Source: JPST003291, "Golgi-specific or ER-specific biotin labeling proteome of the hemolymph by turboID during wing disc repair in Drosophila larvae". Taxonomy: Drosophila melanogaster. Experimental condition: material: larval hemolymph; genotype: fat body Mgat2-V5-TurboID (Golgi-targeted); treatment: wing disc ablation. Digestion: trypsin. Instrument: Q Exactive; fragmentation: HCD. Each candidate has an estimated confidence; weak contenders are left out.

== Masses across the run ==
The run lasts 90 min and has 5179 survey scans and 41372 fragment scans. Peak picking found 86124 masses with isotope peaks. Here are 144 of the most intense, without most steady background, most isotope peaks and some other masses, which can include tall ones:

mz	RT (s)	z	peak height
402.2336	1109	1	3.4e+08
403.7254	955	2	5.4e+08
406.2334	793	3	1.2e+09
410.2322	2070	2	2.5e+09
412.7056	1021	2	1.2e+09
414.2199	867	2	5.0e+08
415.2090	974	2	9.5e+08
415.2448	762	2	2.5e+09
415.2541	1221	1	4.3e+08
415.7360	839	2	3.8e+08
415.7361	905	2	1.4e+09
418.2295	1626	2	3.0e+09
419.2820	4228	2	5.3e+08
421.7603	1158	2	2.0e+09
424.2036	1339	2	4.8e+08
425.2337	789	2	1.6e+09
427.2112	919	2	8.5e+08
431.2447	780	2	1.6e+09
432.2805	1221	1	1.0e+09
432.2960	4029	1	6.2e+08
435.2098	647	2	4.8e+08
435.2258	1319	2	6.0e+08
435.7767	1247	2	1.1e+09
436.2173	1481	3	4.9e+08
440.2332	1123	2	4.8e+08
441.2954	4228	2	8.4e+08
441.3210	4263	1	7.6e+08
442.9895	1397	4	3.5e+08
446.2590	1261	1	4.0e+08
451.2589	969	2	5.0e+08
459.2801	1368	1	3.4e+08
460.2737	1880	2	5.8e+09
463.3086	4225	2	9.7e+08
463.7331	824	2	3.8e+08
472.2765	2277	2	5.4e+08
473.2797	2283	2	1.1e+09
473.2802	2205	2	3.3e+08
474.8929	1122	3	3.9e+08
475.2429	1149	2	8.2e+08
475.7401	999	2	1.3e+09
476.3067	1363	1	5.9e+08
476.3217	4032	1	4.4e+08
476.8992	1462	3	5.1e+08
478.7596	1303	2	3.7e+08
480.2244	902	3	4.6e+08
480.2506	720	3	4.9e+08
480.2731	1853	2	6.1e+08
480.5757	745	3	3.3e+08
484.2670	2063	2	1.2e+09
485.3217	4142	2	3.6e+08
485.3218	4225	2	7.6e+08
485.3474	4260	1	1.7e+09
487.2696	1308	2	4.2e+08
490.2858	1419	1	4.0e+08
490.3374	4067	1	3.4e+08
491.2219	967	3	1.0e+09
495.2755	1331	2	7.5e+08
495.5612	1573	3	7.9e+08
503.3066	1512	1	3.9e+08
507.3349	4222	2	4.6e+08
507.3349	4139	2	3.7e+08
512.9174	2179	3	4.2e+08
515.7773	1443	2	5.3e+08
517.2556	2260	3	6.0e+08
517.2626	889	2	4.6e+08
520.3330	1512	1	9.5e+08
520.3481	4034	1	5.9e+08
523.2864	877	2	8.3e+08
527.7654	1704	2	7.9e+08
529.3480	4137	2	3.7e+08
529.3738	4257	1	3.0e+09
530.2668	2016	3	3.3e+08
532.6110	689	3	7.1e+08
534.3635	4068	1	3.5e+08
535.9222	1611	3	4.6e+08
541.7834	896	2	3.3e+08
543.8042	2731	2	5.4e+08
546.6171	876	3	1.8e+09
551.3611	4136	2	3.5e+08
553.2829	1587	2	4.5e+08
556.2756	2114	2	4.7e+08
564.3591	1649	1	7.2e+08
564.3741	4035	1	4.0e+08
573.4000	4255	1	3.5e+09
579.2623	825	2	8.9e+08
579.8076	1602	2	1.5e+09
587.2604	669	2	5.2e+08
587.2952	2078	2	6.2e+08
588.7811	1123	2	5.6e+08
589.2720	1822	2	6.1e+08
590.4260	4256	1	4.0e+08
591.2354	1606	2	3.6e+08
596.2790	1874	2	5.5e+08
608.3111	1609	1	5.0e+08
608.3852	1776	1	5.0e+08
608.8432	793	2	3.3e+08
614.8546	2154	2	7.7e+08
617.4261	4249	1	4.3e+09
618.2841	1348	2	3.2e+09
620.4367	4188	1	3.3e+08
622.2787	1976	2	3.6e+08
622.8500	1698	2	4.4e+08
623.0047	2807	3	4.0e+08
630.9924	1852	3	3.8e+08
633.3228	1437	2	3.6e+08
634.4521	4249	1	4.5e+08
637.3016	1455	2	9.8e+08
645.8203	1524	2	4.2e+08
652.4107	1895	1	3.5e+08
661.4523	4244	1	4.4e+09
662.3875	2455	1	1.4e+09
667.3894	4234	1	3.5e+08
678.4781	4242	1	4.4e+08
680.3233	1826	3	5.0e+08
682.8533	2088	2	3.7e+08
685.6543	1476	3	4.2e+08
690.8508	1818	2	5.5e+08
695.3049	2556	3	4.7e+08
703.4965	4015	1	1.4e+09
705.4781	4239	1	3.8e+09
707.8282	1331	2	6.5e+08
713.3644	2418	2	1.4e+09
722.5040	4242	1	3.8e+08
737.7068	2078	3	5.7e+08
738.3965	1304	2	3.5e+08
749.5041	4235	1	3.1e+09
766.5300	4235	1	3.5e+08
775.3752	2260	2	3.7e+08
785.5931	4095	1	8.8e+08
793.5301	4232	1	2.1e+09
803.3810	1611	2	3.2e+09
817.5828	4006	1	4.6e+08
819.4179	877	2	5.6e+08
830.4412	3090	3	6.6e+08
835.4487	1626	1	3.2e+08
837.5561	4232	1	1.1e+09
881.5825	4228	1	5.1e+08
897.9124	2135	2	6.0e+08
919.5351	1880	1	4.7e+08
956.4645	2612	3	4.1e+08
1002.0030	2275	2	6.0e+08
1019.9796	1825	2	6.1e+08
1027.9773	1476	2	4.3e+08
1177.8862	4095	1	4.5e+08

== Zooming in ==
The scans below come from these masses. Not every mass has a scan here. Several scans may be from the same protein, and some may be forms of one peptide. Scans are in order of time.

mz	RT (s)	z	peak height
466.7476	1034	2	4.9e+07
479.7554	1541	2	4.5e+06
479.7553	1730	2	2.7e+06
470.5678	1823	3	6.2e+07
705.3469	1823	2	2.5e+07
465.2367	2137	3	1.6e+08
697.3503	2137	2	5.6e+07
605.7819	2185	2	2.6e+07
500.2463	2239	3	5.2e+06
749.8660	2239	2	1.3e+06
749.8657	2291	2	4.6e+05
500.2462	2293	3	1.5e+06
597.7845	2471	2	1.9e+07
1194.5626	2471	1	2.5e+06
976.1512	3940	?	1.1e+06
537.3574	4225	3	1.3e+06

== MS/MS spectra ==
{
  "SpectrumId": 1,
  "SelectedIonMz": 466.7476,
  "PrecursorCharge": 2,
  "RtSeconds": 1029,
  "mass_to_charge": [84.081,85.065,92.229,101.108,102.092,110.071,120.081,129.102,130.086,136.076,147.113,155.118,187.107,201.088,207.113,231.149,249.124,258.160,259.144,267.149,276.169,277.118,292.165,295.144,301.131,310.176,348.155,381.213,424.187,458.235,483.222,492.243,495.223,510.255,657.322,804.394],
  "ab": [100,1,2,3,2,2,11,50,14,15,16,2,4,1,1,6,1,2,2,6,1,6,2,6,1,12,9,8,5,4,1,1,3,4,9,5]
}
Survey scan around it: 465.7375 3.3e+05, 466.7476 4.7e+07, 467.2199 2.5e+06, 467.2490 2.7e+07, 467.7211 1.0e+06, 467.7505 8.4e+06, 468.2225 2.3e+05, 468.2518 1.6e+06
Peak assignments:
147.113,y1
310.176,y2
381.213,y3
510.255,y4
657.322,y5
804.394,y6
276.169,b2
129.102,y1-H2O
130.086,y1-NH3
292.165,y2-H2O
492.243,y4-H2O
258.160,b2-H2O
259.144,b2-NH3
101.108,a1
458.235,precursor-NH3^2
348.155,int(FEA)
424.187,int(FFE)
495.223,int(FFEA)
84.081,immonium K-NH3
120.081,immonium F
136.076,immonium Y
Proposed peptide: KFFEAYK
Est. probability: 0.99
Source protein: Larval serum protein 1 beta chain (Lsp1beta, P11996)

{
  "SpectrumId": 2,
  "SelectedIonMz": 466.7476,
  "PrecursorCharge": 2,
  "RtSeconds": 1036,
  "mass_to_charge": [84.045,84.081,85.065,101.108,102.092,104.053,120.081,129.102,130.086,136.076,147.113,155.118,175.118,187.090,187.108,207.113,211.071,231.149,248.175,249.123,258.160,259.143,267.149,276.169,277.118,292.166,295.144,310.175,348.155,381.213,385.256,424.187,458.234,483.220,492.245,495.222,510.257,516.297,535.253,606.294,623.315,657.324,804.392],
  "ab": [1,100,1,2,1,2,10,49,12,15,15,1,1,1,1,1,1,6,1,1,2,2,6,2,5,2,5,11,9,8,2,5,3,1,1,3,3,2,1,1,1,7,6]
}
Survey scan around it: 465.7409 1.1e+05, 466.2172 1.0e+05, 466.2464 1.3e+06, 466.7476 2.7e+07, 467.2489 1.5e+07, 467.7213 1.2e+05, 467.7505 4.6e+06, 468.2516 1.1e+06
Same precursor as scan 1 and at about the same time. Shared peaks include scan 1's b2, y1, y2, y3, y4, y5 and y6.
Peak assignments:
147.113,y1
310.175,y2
381.213,y3
510.257,y4
657.324,y5
804.392,y6
276.169,b2
623.315,b5
129.102,y1-H2O
130.086,y1-NH3
292.166,y2-H2O
492.245,y4-H2O
258.160,b2-H2O
259.143,b2-NH3
535.253,b4-NH3
606.294,b5-NH3
101.108,a1
248.175,a2
458.234,precursor-NH3^2
348.155,int(FEA)
424.187,int(FFE)
495.222,int(FFEA)
84.045,immonium E-H2O
84.081,immonium K-NH3
120.081,immonium F
136.076,immonium Y
Proposed peptide: KFFEAYK
Est. probability: 0.99
Source protein: Larval serum protein 1 beta chain (Lsp1beta, P11996)

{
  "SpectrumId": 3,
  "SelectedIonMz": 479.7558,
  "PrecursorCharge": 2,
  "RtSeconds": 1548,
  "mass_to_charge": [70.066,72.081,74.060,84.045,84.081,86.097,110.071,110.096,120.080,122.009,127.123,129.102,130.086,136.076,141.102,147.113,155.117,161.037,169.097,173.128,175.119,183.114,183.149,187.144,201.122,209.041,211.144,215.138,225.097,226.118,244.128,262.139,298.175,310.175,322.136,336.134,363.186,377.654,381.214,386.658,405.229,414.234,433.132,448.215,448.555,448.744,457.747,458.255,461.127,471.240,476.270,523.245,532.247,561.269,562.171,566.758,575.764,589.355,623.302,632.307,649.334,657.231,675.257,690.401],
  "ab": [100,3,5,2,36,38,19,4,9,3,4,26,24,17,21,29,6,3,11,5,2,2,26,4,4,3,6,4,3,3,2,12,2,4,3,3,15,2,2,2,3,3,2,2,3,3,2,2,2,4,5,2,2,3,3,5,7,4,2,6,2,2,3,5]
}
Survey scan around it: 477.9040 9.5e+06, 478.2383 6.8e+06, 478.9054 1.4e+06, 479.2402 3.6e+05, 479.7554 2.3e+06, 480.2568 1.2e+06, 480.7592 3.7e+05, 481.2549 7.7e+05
Relative to scan 1, the neutral mass is about 26.02 Da heavier. The peaks in common include scan 1's y1, y2 and y3.
Peak assignments:
147.113,y1
310.175,y2
381.214,y3
155.117,b1
649.334,b5
129.102,y1-H2O
130.086,y1-NH3
561.269,b4-NH3
632.307,b5-NH3
127.123,a1
471.240,precursor-NH3^2
84.045,immonium E-H2O
84.081,immonium K-NH3
120.080,immonium F
136.076,immonium Y
Proposed peptide: [Delta:H(2)C(2)]-KFFEAYK
Est. probability: 0.75
Lower-ranked matches: something unlisted (0.25)
Source protein: Larval serum protein 1 beta chain (Lsp1beta, P11996), if the peptide is right

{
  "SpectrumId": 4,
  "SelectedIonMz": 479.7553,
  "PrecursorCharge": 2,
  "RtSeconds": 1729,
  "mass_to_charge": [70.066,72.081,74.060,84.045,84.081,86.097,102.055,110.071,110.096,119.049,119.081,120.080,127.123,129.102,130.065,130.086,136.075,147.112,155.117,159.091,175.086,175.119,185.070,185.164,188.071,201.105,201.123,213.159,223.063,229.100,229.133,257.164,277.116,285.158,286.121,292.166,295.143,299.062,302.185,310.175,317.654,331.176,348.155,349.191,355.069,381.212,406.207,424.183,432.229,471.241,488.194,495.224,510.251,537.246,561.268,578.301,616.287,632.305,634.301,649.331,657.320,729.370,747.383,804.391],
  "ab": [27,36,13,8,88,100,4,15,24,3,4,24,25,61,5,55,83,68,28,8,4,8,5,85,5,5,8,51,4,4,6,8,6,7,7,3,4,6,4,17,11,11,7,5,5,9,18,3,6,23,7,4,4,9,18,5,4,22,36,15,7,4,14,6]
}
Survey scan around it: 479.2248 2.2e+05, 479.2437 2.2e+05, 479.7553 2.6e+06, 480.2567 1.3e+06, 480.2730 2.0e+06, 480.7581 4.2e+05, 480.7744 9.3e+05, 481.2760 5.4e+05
Relative to scan 1, the neutral mass is about 26.02 Da heavier. The peaks in common include that scan's y1, y2, y3, y4, y5 and y6. Shifted by that mass: scan 1's b2 to 302.185.
Peak assignments:
147.112,y1
310.175,y2
381.212,y3
510.251,y4
657.320,y5
804.391,y6
155.117,b1
302.185,b2
578.301,b4
649.331,b5
129.102,y1-H2O
130.086,y1-NH3
292.166,y2-H2O
285.158,b2-NH3
432.229,b3-NH3
561.268,b4-NH3
632.305,b5-NH3
127.123,a1
471.241,precursor-NH3^2
348.155,int(FEA)
424.183,int(FFE)
495.224,int(FFEA)
84.045,immonium E-H2O
84.081,immonium K-NH3
102.055,immonium E
120.080,immonium F
136.075,immonium Y
Proposed peptide: [Delta:H(2)C(2)]-KFFEAYK
Est. probability: 0.90
Source protein: Larval serum protein 1 beta chain (Lsp1beta, P11996)

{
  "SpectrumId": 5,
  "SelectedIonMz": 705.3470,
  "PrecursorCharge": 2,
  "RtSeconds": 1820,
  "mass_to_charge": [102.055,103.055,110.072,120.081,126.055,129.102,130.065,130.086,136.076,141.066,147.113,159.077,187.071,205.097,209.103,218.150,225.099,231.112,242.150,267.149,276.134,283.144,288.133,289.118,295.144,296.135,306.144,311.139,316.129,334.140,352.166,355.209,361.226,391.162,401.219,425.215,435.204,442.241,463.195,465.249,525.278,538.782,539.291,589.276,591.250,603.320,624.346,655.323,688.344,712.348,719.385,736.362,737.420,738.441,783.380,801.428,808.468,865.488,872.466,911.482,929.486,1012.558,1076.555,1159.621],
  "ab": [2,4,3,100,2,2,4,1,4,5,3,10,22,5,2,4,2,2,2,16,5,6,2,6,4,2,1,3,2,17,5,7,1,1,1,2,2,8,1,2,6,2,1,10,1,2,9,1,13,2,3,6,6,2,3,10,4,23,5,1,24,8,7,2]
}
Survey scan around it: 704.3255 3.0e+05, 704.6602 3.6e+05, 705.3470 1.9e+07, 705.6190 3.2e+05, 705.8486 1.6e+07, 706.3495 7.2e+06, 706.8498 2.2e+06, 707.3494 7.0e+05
Peak assignments:
147.113,y1
218.150,y2
355.209,y3
442.241,y4
589.276,y5
688.344,y6
801.428,y7
401.219,y7^2
872.466,y8
929.486,y9
465.249,y9^2
1076.555,y10
538.782,y10^2
187.071,b2
334.140,b3
129.102,y1-H2O
130.086,y1-NH3
425.215,y4-NH3
525.278,y5-CH4SO
624.346,y6-CH4SO
808.468,y8-CH4SO
865.488,y9-CH4SO
911.482,y9-H2O
1012.558,y10-CH4SO
1159.621,y11-CH4SO
316.129,b3-H2O
463.195,b4-H2O
591.250,b6-H2O
159.077,a2
306.144,a3
205.097,int(FG)
209.103,int(HA)
225.099,int(SH)
242.150,int(GAL)
267.149,int(FF-CO)
276.134,int(FGA)
295.144,int(FF)
296.135,int(SHA)
352.166,int(FFG)
102.055,immonium E
110.072,immonium H
120.081,immonium F
Proposed peptide: GEFFGALVM[Oxidation]SHAK
Est. probability: 0.99
Source protein: Larval serum protein 1 beta chain (Lsp1beta, P11996)

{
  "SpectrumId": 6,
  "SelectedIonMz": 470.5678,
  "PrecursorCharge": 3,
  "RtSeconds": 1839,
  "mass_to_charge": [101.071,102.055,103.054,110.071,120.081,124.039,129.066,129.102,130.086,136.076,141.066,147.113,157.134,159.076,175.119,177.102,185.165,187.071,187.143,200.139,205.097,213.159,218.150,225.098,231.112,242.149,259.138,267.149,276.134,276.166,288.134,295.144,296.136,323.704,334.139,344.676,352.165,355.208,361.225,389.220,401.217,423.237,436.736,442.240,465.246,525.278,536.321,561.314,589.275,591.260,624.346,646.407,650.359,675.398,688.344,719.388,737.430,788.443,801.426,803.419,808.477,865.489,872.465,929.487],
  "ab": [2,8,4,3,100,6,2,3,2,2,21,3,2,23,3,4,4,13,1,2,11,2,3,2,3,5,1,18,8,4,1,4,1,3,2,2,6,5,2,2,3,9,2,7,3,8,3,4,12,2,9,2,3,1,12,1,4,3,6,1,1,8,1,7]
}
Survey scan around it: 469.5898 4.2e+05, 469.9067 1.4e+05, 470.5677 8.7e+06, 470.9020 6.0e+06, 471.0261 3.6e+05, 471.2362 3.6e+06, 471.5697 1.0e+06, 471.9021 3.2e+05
The same neutral mass as scan 5, at another charge and at about the same time. The peaks in common include that scan's y4, y5, y6, y7, y7^2, y8, y9 and y9^2.
Peak assignments:
147.113,y1
218.150,y2
355.208,y3
442.240,y4
589.275,y5
295.144,y5^2
688.344,y6
344.676,y6^2
801.426,y7
401.217,y7^2
872.465,y8
436.736,y8^2
929.487,y9
465.246,y9^2
187.071,b2
334.139,b3
129.102,y1-H2O
130.086,y1-NH3
200.139,y2-H2O
525.278,y5-CH4SO
624.346,y6-CH4SO
737.430,y7-CH4SO
865.489,y9-CH4SO
591.260,b6-H2O
159.076,a2
101.071,int(GA-CO)
129.066,int(GA)
177.102,int(FG-CO)
185.165,int(LV-CO)
205.097,int(FG)
213.159,int(LV)
225.098,int(SH)
242.149,int(GAL)
276.134,int(FGA)
296.136,int(SHA)
352.165,int(FFG)
389.220,int(FGAL)
102.055,immonium E
110.071,immonium H
120.081,immonium F
Proposed peptide: GEFFGALVM[Oxidation]SHAK
Est. probability: 0.99
Source protein: Larval serum protein 1 beta chain (Lsp1beta, P11996)

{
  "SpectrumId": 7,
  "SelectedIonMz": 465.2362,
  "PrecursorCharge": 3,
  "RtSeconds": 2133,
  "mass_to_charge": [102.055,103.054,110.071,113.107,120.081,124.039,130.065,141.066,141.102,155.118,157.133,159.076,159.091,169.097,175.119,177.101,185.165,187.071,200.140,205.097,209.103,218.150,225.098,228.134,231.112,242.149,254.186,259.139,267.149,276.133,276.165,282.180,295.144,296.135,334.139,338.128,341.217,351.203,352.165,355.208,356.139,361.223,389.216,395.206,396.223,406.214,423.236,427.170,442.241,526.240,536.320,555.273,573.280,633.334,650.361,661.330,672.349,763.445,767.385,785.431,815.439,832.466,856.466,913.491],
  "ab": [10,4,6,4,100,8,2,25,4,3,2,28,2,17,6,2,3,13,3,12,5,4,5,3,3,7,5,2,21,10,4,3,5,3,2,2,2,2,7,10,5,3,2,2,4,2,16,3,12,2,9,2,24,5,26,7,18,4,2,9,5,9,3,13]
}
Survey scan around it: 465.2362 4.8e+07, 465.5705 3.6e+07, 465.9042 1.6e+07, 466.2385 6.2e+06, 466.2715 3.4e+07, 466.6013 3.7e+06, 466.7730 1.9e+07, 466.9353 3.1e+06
Against scan 5, this peptide measures about 15.99 Da lighter. Recurring here: scan 5's b2, b3, y2, y3 and y4. Moved by the same mass: scan 5's y5 to 573.280, y6 to 672.349, y7 to 785.431, y8 to 856.466, y9 to 913.491.
Peak assignments:
218.150,y2
355.208,y3
442.241,y4
573.280,y5
672.349,y6
785.431,y7
856.466,y8
913.491,y9
187.071,b2
334.139,b3
200.140,y2-H2O
555.273,y5-H2O
159.076,a2
177.101,int(FG-CO)
205.097,int(FG)
209.103,int(HA)
225.098,int(SH)
242.149,int(GAL)
267.149,int(FF-CO)
276.133,int(FGA)
295.144,int(FF)
296.135,int(SHA)
338.128,int(MSH-H2O)
341.217,int(GALV)
352.165,int(FFG)
356.139,int(MSH)
389.216,int(FGAL)
102.055,immonium E
110.071,immonium H
120.081,immonium F
Proposed peptide: GEFFGALVMSHAK
Est. probability: 0.99
Source protein: Larval serum protein 1 beta chain (Lsp1beta, P11996)

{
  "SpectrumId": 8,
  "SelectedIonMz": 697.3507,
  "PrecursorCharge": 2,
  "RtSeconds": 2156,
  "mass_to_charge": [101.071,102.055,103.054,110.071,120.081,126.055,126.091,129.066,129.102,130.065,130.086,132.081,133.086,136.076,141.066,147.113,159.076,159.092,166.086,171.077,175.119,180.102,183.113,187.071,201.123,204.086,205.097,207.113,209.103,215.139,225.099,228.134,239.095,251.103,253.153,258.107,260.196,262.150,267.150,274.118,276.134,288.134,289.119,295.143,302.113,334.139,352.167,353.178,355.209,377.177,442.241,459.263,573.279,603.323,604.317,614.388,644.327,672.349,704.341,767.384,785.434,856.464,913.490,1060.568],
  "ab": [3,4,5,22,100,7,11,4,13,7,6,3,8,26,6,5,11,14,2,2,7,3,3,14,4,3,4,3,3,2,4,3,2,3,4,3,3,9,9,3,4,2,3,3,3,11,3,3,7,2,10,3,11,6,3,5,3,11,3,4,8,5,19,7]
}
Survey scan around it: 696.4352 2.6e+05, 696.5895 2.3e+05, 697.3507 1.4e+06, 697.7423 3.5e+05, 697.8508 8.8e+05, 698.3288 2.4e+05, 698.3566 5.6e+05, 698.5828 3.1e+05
Same neutral mass as scan 7, in a different charge state and at about the same time. Recurring here: that scan's b3, y3, y4, y5, y6, y7, y8 and y9.
Peak assignments:
147.113,y1
355.209,y3
442.241,y4
573.279,y5
672.349,y6
785.434,y7
856.464,y8
913.490,y9
1060.568,y10
604.317,y11^2
187.071,b2
334.139,b3
129.102,y1-H2O
130.086,y1-NH3
201.123,y2-NH3
704.341,b7-H2O
159.076,a2
101.071,int(GA-CO)
129.066,int(GA)
205.097,int(FG)
209.103,int(HA)
225.099,int(SH)
267.150,int(FF-CO)
276.134,int(FGA)
295.143,int(FF)
352.167,int(FFG)
102.055,immonium E
110.071,immonium H
120.081,immonium F
Proposed peptide: GEFFGALVMSHAK
Est. probability: 0.99
Source protein: Larval serum protein 1 beta chain (Lsp1beta, P11996)

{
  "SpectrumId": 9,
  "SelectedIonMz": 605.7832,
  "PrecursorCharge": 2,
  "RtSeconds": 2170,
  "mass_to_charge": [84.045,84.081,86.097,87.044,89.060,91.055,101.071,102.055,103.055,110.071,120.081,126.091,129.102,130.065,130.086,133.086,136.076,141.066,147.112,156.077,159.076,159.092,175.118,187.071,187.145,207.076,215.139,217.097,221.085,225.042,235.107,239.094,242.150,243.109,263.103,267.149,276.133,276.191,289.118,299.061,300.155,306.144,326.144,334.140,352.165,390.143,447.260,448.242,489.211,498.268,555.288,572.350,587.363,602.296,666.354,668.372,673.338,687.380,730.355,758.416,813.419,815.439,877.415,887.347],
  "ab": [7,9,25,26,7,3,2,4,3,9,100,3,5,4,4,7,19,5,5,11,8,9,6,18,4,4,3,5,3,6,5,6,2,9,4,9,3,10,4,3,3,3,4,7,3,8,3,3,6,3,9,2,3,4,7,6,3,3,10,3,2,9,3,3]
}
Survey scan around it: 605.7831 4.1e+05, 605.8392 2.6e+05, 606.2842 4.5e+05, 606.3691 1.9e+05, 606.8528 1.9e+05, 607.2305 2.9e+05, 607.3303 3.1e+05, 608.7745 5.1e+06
Compared with scan 5, this peptide measures about 199.13 Da lighter. Recurring here: scan 5's b2 and b3. Moved by the same mass: that scan's y3 to 156.077 (y1 here), y4 to 243.109 (y2 here), y5 to 390.143 (y3 here), y6 to 489.211 (y4 here), y7 to 602.296 (y5 here).
Peak assignments:
156.077,y1
243.109,y2
390.143,y3
489.211,y4
602.296,y5
673.338,y6
730.355,y7
187.071,b2
334.140,b3
326.144,y3-CH4SO
666.354,y7-CH4SO
159.076,a2
306.144,a3
242.150,int(GAL)
276.133,int(FGA)
352.165,int(FFG)
84.045,immonium E-H2O
86.097,immonium L/I
102.055,immonium E
110.071,immonium H
120.081,immonium F
Proposed peptide: GEFFGALVM[Oxidation]SH
Est. probability: 0.99
Source protein: Larval serum protein 1 beta chain (Lsp1beta, P11996)

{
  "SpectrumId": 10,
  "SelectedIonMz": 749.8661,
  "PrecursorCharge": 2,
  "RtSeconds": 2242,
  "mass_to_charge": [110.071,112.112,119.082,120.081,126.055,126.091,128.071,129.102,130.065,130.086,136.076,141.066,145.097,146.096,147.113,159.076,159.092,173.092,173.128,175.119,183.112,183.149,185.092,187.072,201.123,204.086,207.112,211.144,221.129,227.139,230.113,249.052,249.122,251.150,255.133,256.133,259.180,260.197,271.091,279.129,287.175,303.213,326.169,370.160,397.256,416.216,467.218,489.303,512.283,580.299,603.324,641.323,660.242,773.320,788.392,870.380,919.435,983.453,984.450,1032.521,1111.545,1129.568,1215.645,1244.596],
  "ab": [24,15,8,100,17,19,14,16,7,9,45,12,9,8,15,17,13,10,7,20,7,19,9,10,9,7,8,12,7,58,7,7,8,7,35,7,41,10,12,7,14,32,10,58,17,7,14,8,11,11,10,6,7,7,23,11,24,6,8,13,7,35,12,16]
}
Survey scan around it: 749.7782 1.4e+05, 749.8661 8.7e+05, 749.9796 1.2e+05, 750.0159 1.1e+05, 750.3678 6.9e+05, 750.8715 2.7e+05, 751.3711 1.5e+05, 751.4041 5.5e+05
Peak assignments:
147.113,y1
260.197,y2
397.256,y3
512.283,y4
641.323,y5
788.392,y6
919.435,y7
1032.521,y8
1129.568,y9
1244.596,y10
126.091,b1
255.133,b2
370.160,b3
467.218,b4
580.299,b5
129.102,y1-H2O
130.086,y1-NH3
227.139,a2
183.149,int(PL-CO)
211.144,int(PL)
251.150,int(HI)
326.169,int(DPL)
110.071,immonium H
120.081,immonium F
Proposed peptide: [Delta:H(2)C(2)]-VEDPLMFEDHIK
Est. probability: 0.90
Source protein: Larval serum protein 1 beta chain (Lsp1beta, P11996)

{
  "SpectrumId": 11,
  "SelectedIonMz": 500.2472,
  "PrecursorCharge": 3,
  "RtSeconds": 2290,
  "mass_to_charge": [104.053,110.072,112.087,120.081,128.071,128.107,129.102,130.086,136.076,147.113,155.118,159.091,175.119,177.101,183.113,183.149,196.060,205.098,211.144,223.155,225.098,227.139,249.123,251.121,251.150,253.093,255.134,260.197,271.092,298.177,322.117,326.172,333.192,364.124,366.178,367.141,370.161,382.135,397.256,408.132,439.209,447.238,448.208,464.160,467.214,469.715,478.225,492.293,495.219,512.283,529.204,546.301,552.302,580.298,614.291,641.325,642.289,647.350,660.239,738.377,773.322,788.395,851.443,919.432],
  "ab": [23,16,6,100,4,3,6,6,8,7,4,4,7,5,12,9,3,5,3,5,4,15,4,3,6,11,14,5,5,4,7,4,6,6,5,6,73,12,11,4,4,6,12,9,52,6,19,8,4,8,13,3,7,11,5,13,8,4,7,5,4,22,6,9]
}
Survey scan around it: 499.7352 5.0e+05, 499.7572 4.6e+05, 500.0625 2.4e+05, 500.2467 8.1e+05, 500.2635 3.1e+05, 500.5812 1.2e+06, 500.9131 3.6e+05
The same neutral mass as scan 10, at another charge. Recurring here: that scan's b5, y1, y2, y3, y4, y5, y6 and y7.
Peak assignments:
147.113,y1
260.197,y2
397.256,y3
512.283,y4
641.325,y5
788.395,y6
919.432,y7
255.134,b2
370.161,b3
467.214,b4
580.298,b5
129.102,y1-H2O
130.086,y1-NH3
614.291,y10-NH3^2
227.139,a2
552.302,a5
183.149,int(PL-CO)
211.144,int(PL)
223.155,int(HI-CO)
225.098,int(DH-CO)
251.150,int(HI)
253.093,int(DH)
326.172,int(DPL)
364.124,int(EDH-H2O)
366.178,int(DHI)
382.135,int(EDH)
495.219,int(EDHI)
529.204,int(FEDH)
104.053,immonium M
110.072,immonium H
120.081,immonium F
Proposed peptide: [Delta:H(2)C(2)]-VEDPLMFEDHIK
Est. probability: 0.90
Source protein: Larval serum protein 1 beta chain (Lsp1beta, P11996)

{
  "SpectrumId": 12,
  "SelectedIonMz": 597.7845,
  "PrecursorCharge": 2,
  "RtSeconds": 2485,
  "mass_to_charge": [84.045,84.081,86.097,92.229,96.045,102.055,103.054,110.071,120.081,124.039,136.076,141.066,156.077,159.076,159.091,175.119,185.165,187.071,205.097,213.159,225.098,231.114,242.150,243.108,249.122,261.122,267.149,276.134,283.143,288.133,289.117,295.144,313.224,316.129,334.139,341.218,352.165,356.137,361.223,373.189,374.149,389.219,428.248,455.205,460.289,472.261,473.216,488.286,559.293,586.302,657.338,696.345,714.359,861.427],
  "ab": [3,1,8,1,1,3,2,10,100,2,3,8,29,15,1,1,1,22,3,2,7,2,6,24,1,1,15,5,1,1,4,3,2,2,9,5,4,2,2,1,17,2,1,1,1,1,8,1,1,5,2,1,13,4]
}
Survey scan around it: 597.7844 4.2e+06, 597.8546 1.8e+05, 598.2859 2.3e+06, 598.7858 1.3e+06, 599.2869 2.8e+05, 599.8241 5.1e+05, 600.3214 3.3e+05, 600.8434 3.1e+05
Compared with scan 9, the neutral mass is about 16.00 Da lighter. Recurring here: scan 9's b2, b3, y1 and y2. Moved by the same mass: scan 9's y3 to 374.149, y4 to 473.216, y5 to 586.302, y6 to 657.338, y7 to 714.359.
Peak assignments:
156.077,y1
243.108,y2
374.149,y3
473.216,y4
586.302,y5
657.338,y6
714.359,y7
861.427,y8
187.071,b2
334.139,b3
225.098,y2-H2O
356.137,y3-H2O
455.205,y4-H2O
696.345,y7-H2O
316.129,b3-H2O
159.076,a2
185.165,int(LV-CO)
205.097,int(FG)
213.159,int(LV)
231.114,int(VM)
242.150,int(GAL)
267.149,int(FF-CO)
276.134,int(FGA)
295.144,int(FF)
341.218,int(GALV)
352.165,int(FFG)
389.219,int(FGAL)
84.045,immonium E-H2O
86.097,immonium L/I
102.055,immonium E
110.071,immonium H
120.081,immonium F
Proposed peptide: GEFFGALVMSH
Est. probability: 0.99
Source protein: Larval serum protein 1 beta chain (Lsp1beta, P11996)

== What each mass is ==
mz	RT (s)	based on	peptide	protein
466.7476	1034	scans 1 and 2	KFFEAYK	Lsp1beta
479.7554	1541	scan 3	[Delta:H(2)C(2)]-KFFEAYK (uncertain)	Lsp1beta, if the peptide is right
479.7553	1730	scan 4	[Delta:H(2)C(2)]-KFFEAYK	Lsp1beta
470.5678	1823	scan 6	GEFFGALVM[Oxidation]SHAK	Lsp1beta
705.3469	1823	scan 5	GEFFGALVM[Oxidation]SHAK	Lsp1beta
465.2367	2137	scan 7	GEFFGALVMSHAK	Lsp1beta
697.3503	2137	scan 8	GEFFGALVMSHAK	Lsp1beta
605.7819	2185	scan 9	GEFFGALVM[Oxidation]SH	Lsp1beta
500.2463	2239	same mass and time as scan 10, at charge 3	[Delta:H(2)C(2)]-VEDPLMFEDHIK	Lsp1beta
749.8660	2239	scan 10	[Delta:H(2)C(2)]-VEDPLMFEDHIK	Lsp1beta
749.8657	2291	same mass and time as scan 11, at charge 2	[Delta:H(2)C(2)]-VEDPLMFEDHIK	Lsp1beta
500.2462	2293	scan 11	[Delta:H(2)C(2)]-VEDPLMFEDHIK	Lsp1beta
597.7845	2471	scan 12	GEFFGALVMSH	Lsp1beta
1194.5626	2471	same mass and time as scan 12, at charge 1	GEFFGALVMSH	Lsp1beta
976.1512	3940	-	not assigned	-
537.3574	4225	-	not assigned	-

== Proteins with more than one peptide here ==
- Scans 1, 2, 4, 5, 6, 7, 8, 9, 10, 11 and 12: 4 peptides of Larval serum protein 1 beta chain (Lsp1beta, P11996). These scans cover residues 46-57, 78-84 and 92-104 of its 789 residues. Scan 3 may belong here too.